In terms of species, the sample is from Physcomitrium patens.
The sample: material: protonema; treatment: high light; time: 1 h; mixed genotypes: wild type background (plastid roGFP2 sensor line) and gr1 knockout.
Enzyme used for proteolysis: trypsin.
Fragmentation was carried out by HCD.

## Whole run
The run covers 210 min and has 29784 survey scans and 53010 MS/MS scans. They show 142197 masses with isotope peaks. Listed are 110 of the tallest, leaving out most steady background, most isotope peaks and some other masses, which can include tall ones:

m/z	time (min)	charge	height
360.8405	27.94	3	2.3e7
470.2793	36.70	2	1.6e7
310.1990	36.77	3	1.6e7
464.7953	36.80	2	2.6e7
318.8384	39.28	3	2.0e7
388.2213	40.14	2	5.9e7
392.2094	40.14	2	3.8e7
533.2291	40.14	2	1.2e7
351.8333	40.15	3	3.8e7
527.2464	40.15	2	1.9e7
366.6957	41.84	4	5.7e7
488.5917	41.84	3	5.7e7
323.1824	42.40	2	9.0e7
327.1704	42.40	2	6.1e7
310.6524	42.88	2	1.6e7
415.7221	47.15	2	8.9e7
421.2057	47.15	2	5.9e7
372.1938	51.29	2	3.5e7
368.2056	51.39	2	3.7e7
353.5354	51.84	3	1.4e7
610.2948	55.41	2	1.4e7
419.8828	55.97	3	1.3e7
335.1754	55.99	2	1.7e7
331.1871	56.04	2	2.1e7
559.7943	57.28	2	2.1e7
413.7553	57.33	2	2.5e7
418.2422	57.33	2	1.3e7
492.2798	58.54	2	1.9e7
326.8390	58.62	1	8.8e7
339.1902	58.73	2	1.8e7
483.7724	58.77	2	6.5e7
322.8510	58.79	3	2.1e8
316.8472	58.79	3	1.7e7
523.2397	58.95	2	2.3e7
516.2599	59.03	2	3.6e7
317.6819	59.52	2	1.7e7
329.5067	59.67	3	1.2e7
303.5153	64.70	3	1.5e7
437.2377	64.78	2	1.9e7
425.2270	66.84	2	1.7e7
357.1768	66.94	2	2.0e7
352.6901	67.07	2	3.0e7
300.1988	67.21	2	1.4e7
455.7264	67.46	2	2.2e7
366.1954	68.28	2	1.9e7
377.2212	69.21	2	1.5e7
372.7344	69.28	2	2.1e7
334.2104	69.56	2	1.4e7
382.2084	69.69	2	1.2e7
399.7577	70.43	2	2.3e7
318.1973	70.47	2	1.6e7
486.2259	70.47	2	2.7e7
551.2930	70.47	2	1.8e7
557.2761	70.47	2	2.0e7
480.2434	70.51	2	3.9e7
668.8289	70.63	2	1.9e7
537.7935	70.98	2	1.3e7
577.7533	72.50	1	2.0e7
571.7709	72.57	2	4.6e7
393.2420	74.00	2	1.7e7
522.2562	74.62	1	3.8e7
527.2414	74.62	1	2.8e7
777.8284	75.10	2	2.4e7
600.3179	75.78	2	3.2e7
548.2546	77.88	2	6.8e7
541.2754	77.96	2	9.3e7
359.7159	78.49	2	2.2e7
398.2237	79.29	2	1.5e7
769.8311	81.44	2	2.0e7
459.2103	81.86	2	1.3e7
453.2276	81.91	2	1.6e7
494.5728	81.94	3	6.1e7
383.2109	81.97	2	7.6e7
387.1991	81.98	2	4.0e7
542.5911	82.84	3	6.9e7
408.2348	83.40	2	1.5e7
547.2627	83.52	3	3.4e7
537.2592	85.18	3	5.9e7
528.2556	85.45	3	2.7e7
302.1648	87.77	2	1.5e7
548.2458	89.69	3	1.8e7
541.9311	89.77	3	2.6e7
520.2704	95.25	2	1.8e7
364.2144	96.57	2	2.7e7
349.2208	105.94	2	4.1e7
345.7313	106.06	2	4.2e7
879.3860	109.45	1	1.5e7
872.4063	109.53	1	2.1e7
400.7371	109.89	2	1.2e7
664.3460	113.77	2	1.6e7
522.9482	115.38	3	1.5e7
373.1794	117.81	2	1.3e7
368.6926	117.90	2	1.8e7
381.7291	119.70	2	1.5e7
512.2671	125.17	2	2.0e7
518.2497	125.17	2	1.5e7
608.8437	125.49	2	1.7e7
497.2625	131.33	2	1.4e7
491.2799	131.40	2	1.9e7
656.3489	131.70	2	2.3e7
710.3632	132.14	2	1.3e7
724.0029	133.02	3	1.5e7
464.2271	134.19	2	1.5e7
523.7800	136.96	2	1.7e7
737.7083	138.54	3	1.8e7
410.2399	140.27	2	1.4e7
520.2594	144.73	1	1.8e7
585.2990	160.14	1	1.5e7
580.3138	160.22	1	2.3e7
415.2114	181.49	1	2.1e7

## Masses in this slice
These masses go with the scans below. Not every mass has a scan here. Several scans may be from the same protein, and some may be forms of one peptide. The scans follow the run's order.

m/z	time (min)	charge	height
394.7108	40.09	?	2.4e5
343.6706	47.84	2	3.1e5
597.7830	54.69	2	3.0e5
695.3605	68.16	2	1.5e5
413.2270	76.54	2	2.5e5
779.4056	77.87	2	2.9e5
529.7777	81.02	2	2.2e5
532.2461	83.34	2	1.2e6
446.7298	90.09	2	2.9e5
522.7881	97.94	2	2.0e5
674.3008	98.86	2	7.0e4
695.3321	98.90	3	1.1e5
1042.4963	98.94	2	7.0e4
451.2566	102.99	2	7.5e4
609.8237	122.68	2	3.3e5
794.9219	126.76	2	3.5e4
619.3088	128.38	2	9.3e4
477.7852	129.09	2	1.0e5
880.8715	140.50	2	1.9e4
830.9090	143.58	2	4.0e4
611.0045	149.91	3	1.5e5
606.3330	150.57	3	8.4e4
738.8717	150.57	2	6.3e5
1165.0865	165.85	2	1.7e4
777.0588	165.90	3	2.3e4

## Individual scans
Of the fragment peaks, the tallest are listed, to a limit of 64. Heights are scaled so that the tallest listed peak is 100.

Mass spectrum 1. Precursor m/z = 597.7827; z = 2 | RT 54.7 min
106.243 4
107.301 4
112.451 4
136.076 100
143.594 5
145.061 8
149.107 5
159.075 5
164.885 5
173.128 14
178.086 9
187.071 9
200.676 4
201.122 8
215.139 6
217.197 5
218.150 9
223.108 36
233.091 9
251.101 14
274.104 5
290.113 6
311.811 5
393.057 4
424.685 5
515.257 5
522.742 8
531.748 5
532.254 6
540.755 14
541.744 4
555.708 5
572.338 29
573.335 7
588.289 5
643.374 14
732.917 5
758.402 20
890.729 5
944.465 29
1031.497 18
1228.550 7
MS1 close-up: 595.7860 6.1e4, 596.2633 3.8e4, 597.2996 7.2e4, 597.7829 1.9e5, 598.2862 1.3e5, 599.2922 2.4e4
Fragment matches:
m/z 218.150: y2
m/z 572.338: y6
m/z 643.374: y7
m/z 758.402: y8
m/z 944.465: y10
m/z 1031.497: y11
m/z 251.101: b2
m/z 201.122: y2-NH3
m/z 233.091: b2-H2O
m/z 290.113: b3-H2O
m/z 223.108: a2
m/z 145.061: internal-SG
m/z 159.075: internal-AS
m/z 187.071: internal-GE
m/z 274.104: internal-SGE
m/z 136.076: Y immonium
Plausible peptides: {"YSGEDAPASVAK": 0.90}

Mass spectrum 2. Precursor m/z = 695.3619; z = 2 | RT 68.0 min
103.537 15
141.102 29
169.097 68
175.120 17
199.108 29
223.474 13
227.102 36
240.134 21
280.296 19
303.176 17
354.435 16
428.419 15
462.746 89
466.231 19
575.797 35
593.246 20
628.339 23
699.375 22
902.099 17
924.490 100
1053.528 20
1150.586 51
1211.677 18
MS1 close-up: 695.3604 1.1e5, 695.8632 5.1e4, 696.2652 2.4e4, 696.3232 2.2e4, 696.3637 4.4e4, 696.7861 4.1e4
Fragment matches:
m/z 175.120: y1
m/z 303.176: y2
m/z 628.339: y5
m/z 699.375: y6
m/z 924.490: y8
m/z 462.746: y8++
m/z 1053.528: y9
m/z 1150.586: y10
m/z 575.797: y10++
m/z 169.097: b2
m/z 240.134: b3
m/z 466.231: b5
m/z 141.102: a2
m/z 199.108: internal-PE-CO
m/z 227.102: internal-PE
Plausible peptides: {"APAPEPQAPVEQR": 0.99}

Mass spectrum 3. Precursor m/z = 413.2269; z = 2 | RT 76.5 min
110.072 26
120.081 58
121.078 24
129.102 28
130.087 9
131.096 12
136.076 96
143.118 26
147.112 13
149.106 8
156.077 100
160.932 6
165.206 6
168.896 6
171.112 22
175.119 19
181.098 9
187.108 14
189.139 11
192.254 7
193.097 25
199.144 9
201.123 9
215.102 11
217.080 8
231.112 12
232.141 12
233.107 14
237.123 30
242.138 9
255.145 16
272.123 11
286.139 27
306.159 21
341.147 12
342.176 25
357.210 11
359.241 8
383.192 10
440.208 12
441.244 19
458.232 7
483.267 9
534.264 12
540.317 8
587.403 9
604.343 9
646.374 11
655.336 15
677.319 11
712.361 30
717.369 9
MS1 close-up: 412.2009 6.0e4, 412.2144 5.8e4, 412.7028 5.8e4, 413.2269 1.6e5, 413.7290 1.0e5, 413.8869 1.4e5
Fragment matches:
m/z 156.077: y1
m/z 255.145: y2
m/z 342.176: y3
m/z 441.244: y4
m/z 540.317: y5
m/z 655.336: y6
m/z 712.361: y7
m/z 171.112: b2
m/z 286.139: b3
m/z 143.118: a2
m/z 272.123: internal-GDV
m/z 110.072: H immonium
Plausible peptides: {"LGDVVSVH": 0.99}

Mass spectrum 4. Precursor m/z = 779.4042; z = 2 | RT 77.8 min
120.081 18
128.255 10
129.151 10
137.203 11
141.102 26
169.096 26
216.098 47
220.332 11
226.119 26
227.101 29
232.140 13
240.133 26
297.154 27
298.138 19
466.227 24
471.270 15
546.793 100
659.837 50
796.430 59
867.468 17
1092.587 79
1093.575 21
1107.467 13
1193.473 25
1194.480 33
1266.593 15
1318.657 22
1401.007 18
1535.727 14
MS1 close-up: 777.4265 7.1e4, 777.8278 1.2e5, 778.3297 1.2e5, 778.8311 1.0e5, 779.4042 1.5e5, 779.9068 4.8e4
Against scan 2, the neutral mass is about 168.08 Da heavier. Shared peaks include that scan's b2, b3 and b5. Moved by the same mass, divided by the ion's charge: scan 2's y2 to 471.270 (y4 here), y5 to 796.430 (y7 here), y6 to 867.468 (y8 here), y8 to 1092.587 (y10 here), y8++ to 546.793 (y10++ here).
Fragment matches:
m/z 471.270: y4
m/z 796.430: y7
m/z 867.468: y8
m/z 1092.587: y10
m/z 546.793: y10++
m/z 1318.657: y12
m/z 659.837: y12++
m/z 169.096: b2
m/z 240.133: b3
m/z 466.227: b5
m/z 141.102: a2
m/z 226.119: internal-PQ
m/z 227.101: internal-PE
m/z 297.154: internal-PQA
m/z 298.138: internal-APE
Plausible peptides: {"APAPEPQAPVEQRPA": 0.90}

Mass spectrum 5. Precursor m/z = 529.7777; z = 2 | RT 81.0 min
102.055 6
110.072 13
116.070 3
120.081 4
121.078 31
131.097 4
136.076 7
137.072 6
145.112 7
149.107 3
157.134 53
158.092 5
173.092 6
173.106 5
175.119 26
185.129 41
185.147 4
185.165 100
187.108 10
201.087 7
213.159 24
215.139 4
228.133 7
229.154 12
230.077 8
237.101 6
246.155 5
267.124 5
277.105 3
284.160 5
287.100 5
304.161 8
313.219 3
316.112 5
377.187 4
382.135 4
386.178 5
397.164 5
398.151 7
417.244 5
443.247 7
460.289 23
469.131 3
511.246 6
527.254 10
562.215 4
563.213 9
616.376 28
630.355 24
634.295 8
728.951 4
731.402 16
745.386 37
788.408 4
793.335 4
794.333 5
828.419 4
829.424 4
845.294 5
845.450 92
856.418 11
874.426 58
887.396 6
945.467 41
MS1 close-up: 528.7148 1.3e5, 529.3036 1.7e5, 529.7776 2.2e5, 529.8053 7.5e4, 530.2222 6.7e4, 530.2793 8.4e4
Fragment matches:
m/z 175.119: y1
m/z 304.161: y2
m/z 417.244: y3
m/z 630.355: y5
m/z 745.386: y6
m/z 874.426: y7
m/z 945.467: y8
m/z 185.129: b2
m/z 158.092: y1-NH3
m/z 856.418: y7-H2O
m/z 157.134: a2
m/z 316.112: internal-AED
m/z 102.055: E immonium
Plausible peptides: {"LAEDVNLER": 0.99}
Apparently also in the isolation window: VINDGVTIAR, charge 2, m/z 529.30; its peaks: b2 213.159, y2 246.155, y4 460.289, y6 616.376, y7 731.402, y8 845.450

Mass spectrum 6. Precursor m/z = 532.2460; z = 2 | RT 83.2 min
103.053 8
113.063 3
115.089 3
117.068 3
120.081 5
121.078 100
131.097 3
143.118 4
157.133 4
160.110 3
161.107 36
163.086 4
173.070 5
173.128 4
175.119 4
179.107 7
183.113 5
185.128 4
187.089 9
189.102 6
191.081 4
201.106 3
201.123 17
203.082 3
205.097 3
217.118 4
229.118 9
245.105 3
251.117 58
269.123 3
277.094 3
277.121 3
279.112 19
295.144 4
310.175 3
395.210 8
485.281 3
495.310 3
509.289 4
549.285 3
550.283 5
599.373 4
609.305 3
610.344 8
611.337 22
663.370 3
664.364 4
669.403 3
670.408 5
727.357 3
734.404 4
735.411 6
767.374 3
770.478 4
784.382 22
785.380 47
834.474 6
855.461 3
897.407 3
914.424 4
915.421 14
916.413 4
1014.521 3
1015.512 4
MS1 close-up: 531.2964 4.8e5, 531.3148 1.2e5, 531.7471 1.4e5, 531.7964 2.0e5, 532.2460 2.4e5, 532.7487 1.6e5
Fragment matches: nothing assigned
Plausible peptides: unassigned

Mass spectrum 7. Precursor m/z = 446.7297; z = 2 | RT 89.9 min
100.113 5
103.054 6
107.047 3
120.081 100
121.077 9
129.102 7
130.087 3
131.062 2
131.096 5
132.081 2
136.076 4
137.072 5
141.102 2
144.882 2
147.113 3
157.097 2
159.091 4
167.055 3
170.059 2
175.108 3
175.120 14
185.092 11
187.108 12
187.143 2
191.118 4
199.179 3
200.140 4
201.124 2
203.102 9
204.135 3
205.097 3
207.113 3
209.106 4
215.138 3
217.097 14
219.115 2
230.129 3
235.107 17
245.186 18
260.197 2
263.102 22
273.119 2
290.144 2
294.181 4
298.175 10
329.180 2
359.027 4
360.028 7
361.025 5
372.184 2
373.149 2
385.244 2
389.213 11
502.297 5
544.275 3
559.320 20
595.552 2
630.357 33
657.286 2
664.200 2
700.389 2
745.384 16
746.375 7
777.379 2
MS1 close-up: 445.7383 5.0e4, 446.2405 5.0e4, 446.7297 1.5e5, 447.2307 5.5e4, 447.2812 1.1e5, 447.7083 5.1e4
Fragment matches:
m/z 175.120: y1
m/z 290.144: y2
m/z 389.213: y3
m/z 502.297: y4
m/z 559.320: y5
m/z 630.357: y6
m/z 745.384: y7
m/z 263.102: b2
m/z 273.119: y2-NH3
m/z 372.184: y3-NH3
m/z 373.149: b4-H2O
m/z 235.107: a2
m/z 120.081: F immonium
Plausible peptides: {"FDAGIVDR": 0.99}

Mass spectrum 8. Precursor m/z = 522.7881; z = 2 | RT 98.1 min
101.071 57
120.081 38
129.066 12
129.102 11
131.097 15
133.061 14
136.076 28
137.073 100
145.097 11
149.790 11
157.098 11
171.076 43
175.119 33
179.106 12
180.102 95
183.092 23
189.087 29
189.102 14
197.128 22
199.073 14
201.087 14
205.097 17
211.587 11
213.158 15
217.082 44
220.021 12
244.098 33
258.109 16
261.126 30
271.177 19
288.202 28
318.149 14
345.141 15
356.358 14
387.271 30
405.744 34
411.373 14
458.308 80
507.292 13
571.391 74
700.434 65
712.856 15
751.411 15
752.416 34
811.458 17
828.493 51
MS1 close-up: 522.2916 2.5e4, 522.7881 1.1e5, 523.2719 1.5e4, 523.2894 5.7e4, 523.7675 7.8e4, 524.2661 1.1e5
Fragment matches:
m/z 175.119: y1
m/z 288.202: y2
m/z 387.271: y3
m/z 458.308: y4
m/z 571.391: y5
m/z 700.434: y6
m/z 828.493: y7
m/z 217.082: b2
m/z 345.141: b3
m/z 271.177: y2-NH3
m/z 405.744: y7-H2O++
m/z 199.073: b2-H2O
m/z 189.087: a2
m/z 213.158: internal-VL
m/z 258.109: internal-QE
m/z 101.071: Q immonium
Plausible peptides: {"TDQELAVLR": 0.99}

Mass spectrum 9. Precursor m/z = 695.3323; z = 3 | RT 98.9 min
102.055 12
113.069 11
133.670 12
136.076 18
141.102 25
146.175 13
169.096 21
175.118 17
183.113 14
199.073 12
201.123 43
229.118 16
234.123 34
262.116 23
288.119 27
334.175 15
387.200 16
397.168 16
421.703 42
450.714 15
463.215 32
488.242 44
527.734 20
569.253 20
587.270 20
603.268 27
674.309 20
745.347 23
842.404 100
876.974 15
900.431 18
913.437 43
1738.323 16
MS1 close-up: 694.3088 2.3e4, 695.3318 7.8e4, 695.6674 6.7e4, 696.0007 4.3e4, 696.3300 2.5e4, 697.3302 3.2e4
Fragment matches:
m/z 175.118: y1
m/z 387.200: y3
m/z 488.242: y4
m/z 603.268: y5
m/z 674.309: y6
m/z 745.347: y7
m/z 842.404: y8
m/z 421.703: y8++
m/z 913.437: y9
m/z 229.118: b2
m/z 587.270: b6
m/z 569.253: b6-H2O
m/z 102.055: a1
m/z 201.123: a2
m/z 141.102: internal-AP-CO
m/z 169.096: internal-AP
m/z 288.119: internal-SEA
Plausible peptides: {"EVSEAAPTESAVAPAADTPDR": 0.99}

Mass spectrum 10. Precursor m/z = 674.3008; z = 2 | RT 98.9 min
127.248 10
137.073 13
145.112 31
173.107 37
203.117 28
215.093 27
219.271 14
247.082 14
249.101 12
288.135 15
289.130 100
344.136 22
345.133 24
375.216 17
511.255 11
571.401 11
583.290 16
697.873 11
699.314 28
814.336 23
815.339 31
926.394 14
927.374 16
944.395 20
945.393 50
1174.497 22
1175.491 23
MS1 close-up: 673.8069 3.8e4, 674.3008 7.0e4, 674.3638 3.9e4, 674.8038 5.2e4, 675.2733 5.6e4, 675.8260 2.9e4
Fragment matches: nothing assigned
Plausible peptides: no confident match

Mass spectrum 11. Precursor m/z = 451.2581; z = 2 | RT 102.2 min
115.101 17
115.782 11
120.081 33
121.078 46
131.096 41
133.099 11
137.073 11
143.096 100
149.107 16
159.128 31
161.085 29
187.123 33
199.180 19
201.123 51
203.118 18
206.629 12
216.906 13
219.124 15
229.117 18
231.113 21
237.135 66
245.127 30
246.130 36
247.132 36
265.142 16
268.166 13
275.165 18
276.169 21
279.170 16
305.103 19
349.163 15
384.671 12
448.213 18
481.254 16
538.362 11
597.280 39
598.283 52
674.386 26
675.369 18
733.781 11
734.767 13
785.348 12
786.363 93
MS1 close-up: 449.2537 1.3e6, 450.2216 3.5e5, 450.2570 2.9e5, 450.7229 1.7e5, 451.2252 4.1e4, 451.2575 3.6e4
Fragment matches: nothing assigned
Plausible peptides: no reliable match

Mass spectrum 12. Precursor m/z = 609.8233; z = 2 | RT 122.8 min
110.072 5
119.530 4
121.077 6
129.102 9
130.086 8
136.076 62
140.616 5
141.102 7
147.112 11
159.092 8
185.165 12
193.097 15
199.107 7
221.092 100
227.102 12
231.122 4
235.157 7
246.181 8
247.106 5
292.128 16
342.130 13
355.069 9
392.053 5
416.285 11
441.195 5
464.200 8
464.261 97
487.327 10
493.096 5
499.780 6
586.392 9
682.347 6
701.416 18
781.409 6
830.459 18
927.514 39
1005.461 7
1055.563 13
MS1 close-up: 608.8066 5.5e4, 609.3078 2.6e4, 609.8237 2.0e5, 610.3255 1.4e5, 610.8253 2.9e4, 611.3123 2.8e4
Fragment matches:
m/z 147.112: y1
m/z 246.181: y2
m/z 416.285: y4
m/z 487.327: y5
m/z 586.392: y6
m/z 701.416: y7
m/z 830.459: y8
m/z 927.514: y9
m/z 464.261: y9++
m/z 499.780: y10++
m/z 1055.563: y11
m/z 221.092: b2
m/z 292.128: b3
m/z 129.102: y1-H2O
m/z 130.086: y1-NH3
m/z 193.097: a2
m/z 199.107: internal-PE-CO
m/z 227.102: internal-PE
m/z 342.130: internal-PED
m/z 441.195: internal-PEDV
m/z 136.076: Y immonium
Plausible peptides: {"YGAPEDVAGLVK": 0.99}

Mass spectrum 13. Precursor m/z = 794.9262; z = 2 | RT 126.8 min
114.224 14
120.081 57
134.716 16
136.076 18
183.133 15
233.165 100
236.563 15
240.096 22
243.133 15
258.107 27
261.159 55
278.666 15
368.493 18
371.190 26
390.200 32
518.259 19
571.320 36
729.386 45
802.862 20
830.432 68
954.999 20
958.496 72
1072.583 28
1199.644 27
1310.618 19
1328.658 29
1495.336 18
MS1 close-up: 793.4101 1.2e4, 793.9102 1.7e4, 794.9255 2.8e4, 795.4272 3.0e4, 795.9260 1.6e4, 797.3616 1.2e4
Fragment matches:
m/z 571.320: y5
m/z 729.386: y7
m/z 830.432: y8
m/z 958.496: y9
m/z 1199.644: y11
m/z 1328.658: y12
m/z 261.159: b2
m/z 390.200: b3
m/z 518.259: b4
m/z 233.165: a2
m/z 240.096: internal-EQ-H2O
m/z 243.133: internal-IE
m/z 258.107: internal-EQ
m/z 371.190: internal-IEQ
m/z 120.081: F immonium
Plausible peptides: {"FIEQLQTGTPEGIR": 0.90}

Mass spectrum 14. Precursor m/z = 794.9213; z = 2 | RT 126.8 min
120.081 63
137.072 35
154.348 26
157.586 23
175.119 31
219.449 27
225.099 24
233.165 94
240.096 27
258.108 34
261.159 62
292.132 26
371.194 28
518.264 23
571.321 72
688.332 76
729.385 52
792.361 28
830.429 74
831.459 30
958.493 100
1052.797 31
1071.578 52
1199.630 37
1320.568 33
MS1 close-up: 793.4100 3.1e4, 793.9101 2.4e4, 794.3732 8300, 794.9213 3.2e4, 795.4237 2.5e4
The same precursor as scan 13 and at about the same time. Shared peaks include scan 13's b2, b4, y5, y7, y8, y9 and y11.
Fragment matches:
m/z 175.119: y1
m/z 571.321: y5
m/z 729.385: y7
m/z 830.429: y8
m/z 958.493: y9
m/z 1071.578: y10
m/z 1199.630: y11
m/z 261.159: b2
m/z 518.264: b4
m/z 233.165: a2
m/z 240.096: internal-EQ-H2O
m/z 258.108: internal-EQ
m/z 371.194: internal-IEQ
m/z 120.081: F immonium
Plausible peptides: {"FIEQLQTGTPEGIR": 0.99}

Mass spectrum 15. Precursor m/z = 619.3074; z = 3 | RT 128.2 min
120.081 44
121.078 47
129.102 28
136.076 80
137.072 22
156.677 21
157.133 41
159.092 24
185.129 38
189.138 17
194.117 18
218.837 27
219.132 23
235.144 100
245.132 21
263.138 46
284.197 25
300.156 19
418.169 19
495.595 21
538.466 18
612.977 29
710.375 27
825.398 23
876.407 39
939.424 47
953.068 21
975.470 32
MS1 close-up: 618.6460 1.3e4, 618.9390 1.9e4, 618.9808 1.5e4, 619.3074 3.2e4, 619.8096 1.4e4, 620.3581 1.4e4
Fragment matches: nothing assigned
Plausible peptides: no peptide assigned

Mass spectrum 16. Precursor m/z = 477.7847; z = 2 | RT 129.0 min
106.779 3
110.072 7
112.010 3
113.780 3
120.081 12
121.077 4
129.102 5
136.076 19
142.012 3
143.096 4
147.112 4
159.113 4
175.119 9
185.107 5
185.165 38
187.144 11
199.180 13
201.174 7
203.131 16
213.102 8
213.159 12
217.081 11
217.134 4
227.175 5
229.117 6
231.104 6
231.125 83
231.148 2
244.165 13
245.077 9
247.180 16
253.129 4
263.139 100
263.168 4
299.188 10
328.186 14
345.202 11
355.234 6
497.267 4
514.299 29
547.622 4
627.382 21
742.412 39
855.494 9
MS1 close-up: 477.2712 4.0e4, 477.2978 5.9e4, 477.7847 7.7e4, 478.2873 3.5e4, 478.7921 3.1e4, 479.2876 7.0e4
Fragment matches:
m/z 175.119: y1
m/z 514.299: y4
m/z 627.382: y5
m/z 742.412: y6
m/z 855.494: y7
m/z 213.159: b2
m/z 328.186: b3
m/z 497.267: y4-NH3
m/z 185.165: a2
Plausible peptides: {"VLDLPLER": 0.99}

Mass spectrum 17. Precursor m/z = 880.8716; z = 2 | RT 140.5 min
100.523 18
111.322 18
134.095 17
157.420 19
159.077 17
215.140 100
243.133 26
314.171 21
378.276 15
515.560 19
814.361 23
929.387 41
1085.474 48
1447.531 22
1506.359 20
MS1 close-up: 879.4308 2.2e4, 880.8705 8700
Fragment matches:
m/z 814.361: y6
m/z 929.387: y7
m/z 1085.474: y9
m/z 243.133: b2
m/z 314.171: b3
m/z 215.140: a2
m/z 159.077: internal-AS
Plausible peptides: {"EIASDC[+57.0215]GVDFDEFEK": 0.90}

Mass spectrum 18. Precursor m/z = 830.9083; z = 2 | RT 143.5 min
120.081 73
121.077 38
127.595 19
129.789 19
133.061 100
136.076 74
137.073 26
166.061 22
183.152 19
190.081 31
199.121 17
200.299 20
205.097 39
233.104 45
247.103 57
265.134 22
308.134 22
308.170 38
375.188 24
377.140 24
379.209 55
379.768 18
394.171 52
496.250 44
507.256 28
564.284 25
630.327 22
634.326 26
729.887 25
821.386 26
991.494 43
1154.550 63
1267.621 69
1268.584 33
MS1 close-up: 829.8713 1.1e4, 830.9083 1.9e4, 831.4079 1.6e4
Fragment matches:
m/z 133.061: y1
m/z 190.081: y2
m/z 247.103: y3
m/z 394.171: y4
m/z 507.256: y5
m/z 308.170: b3
m/z 379.209: b4
m/z 821.386: b10
m/z 991.494: b12
m/z 496.250: b12++
m/z 1154.550: b13
m/z 1267.621: b14
m/z 634.326: b14++
m/z 377.140: y4-NH3
m/z 205.097: internal-FG
m/z 120.081: F immonium
m/z 136.076: Y immonium
Plausible peptides: {"VHAAPGGGSSLGYLFGGN": 0.99}

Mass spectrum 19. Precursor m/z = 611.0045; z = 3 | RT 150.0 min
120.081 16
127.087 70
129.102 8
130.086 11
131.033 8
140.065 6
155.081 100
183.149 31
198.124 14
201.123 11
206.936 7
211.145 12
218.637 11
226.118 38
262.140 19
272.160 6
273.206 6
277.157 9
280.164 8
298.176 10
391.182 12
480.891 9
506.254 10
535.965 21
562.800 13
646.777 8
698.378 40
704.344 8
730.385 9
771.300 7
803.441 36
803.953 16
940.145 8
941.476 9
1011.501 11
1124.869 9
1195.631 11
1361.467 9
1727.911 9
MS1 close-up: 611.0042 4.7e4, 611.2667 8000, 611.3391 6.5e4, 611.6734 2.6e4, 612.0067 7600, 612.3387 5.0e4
Fragment matches:
m/z 262.140: y2
m/z 391.182: y3
m/z 704.344: y6
m/z 1011.501: y9
m/z 506.254: y9++
m/z 562.800: y10++
m/z 1195.631: y11
m/z 698.378: y13++
m/z 803.441: y15++
m/z 535.965: y15+++
m/z 155.081: b2
m/z 226.118: b3
m/z 129.102: y1-H2O
m/z 130.086: y1-NH3
m/z 127.087: a2
m/z 198.124: a3
m/z 183.149: internal-PL-CO
m/z 201.123: internal-LS
m/z 211.145: internal-PL
m/z 272.160: internal-SLA
m/z 280.164: internal-PLS-H2O
m/z 298.176: internal-PLS
Plausible peptides: {"GPAPLSLALAHVDVVEDK": 0.99}

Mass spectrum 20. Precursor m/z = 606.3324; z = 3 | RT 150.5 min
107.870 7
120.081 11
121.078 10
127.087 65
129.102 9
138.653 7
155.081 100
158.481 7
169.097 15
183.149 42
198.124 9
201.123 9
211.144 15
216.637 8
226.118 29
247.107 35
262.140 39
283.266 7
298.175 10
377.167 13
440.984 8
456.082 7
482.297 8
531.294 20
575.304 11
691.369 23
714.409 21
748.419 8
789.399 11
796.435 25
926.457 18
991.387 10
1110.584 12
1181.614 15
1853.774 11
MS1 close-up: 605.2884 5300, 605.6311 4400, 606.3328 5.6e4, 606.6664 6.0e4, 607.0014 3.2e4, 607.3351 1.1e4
Fragment matches:
m/z 262.140: y2
m/z 377.167: y3
m/z 575.304: y5
m/z 789.399: y7
m/z 926.457: y8
m/z 1110.584: y10
m/z 1181.614: y11
m/z 691.369: y13++
m/z 796.435: y15++
m/z 531.294: y15+++
m/z 155.081: b2
m/z 226.118: b3
m/z 129.102: y1-H2O
m/z 127.087: a2
m/z 198.124: a3
m/z 169.097: internal-PA
m/z 183.149: internal-PL-CO
m/z 201.123: internal-LS
m/z 211.144: internal-PL
m/z 298.175: internal-PLS
m/z 482.297: internal-PLSLA
Plausible peptides: {"GPAPLSLALAHVDVVDDK": 0.99}

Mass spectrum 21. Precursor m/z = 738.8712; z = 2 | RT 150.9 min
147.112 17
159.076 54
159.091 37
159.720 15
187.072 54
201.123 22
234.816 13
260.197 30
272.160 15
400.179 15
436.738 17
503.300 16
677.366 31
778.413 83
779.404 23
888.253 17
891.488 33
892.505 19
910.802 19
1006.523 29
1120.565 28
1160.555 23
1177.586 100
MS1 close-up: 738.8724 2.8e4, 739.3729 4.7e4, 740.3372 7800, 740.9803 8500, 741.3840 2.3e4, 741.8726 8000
Fragment matches:
m/z 147.112: y1
m/z 260.197: y2
m/z 503.300: y4
m/z 677.366: y6
m/z 778.413: y7
m/z 891.488: y8
m/z 1006.523: y9
m/z 1120.565: y10
m/z 1177.586: y11
m/z 187.072: b2
m/z 1160.555: y11-NH3
m/z 159.076: a2
m/z 272.160: a3
m/z 159.091: W immonium
Plausible peptides: {"DALGNDITSSGWLK": 0.99}

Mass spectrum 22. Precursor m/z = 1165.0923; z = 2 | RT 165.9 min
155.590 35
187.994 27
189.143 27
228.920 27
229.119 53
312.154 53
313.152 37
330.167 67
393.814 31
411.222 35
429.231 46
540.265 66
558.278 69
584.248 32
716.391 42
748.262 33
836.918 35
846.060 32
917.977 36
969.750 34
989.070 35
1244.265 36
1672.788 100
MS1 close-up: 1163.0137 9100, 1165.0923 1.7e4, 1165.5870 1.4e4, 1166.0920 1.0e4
Fragment matches:
m/z 716.391: y7
m/z 1672.788: y15
m/z 836.918: y15++
m/z 330.167: b3
m/z 429.231: b4
m/z 558.278: b5
m/z 312.154: b3-H2O
m/z 411.222: b4-H2O
m/z 540.265: b5-H2O
m/z 229.119: internal-VE
m/z 313.152: internal-PNT
Plausible peptides: {"ETVVEVPNTTWEDIGGLENVK": 0.90}

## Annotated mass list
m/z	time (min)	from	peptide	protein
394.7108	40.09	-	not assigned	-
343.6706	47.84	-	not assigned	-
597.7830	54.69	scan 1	YSGEDAPASVAK	Uncharacterized protein (A9SP58)
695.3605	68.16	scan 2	APAPEPQAPVEQR	Uncharacterized protein (A0A7I4BIY4)
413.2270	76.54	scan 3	LGDVVSVH	Uncharacterized protein (A9TRB0)
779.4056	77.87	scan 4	APAPEPQAPVEQRPA	Uncharacterized protein (A0A7I4BIY4)
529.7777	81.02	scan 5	LAEDVNLER	Uncharacterized protein (A9TRB0)
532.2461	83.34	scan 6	not assigned	-
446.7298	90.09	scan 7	FDAGIVDR	Uncharacterized protein (A0A2K1LBN7)
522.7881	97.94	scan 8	TDQELAVLR	Eukaryotic translation initiation factor 3 subunit L (A9TY01)
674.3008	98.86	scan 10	not assigned	-
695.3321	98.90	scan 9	EVSEAAPTESAVAPAADTPDR	Uncharacterized protein (A9SP58)
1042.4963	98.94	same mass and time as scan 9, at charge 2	EVSEAAPTESAVAPAADTPDR	Uncharacterized protein (A9SP58)
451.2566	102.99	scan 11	not assigned	-
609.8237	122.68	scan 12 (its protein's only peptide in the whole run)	YGAPEDVAGLVK	3-oxoacyl-[acyl-carrier-protein] reductase (A9SRU2) (rests on one peptide)
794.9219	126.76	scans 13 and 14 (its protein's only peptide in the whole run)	FIEQLQTGTPEGIR	Acyl-coenzyme A oxidase (A9TDM5) (rests on one peptide)
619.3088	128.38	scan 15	not assigned	-
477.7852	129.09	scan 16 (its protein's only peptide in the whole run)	VLDLPLER	Bet v I/Major latex protein domain-containing protein (A0A2K1J3H8) (rests on one peptide)
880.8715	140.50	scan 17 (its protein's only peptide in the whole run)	EIASDC[+57.0215]GVDFDEFEK	Dolichyl-diphosphooligosaccharide--protein glycosyltransferase 48 kDa subunit (A9SFI1) (rests on one peptide)
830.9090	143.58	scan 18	VHAAPGGGSSLGYLFGGN	Uncharacterized protein (A0A7I4BIY4)
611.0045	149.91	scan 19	GPAPLSLALAHVDVVEDK	a variant or close relative of plastoquinol--plastocyanin reductase (A0A2K1KX88)
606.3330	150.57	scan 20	GPAPLSLALAHVDVVDDK	plastoquinol--plastocyanin reductase (A0A2K1KX88)
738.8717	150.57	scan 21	DALGNDITSSGWLK	plastoquinol--plastocyanin reductase (A0A2K1KX88)
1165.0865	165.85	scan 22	ETVVEVPNTTWEDIGGLENVK	Uncharacterized protein (A9TRB0)
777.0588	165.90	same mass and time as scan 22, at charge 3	ETVVEVPNTTWEDIGGLENVK	Uncharacterized protein (A9TRB0)

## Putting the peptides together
- Scans 1 and 9: 2 peptides of Uncharacterized protein (LOC112275113, A9SP58). These scans cover residues 126-137 and 172-192 of its 200 residues.
- Scans 2, 4 and 18: 3 peptides of Uncharacterized protein (LOC112295435, A0A7I4BIY4). These scans cover residues 156-170 and 226-243 of its 243 residues.
- Scans 3, 5 and 22: 3 peptides of Uncharacterized protein (LOC112279895, A9TRB0). These scans cover residues 107-114, 400-408 and 476-496 of its 815 residues.
- Scans 19, 20 and 21: 3 peptides of plastoquinol--plastocyanin reductase (PHYPA_005397, A0A2K1KX88) or of its close relatives.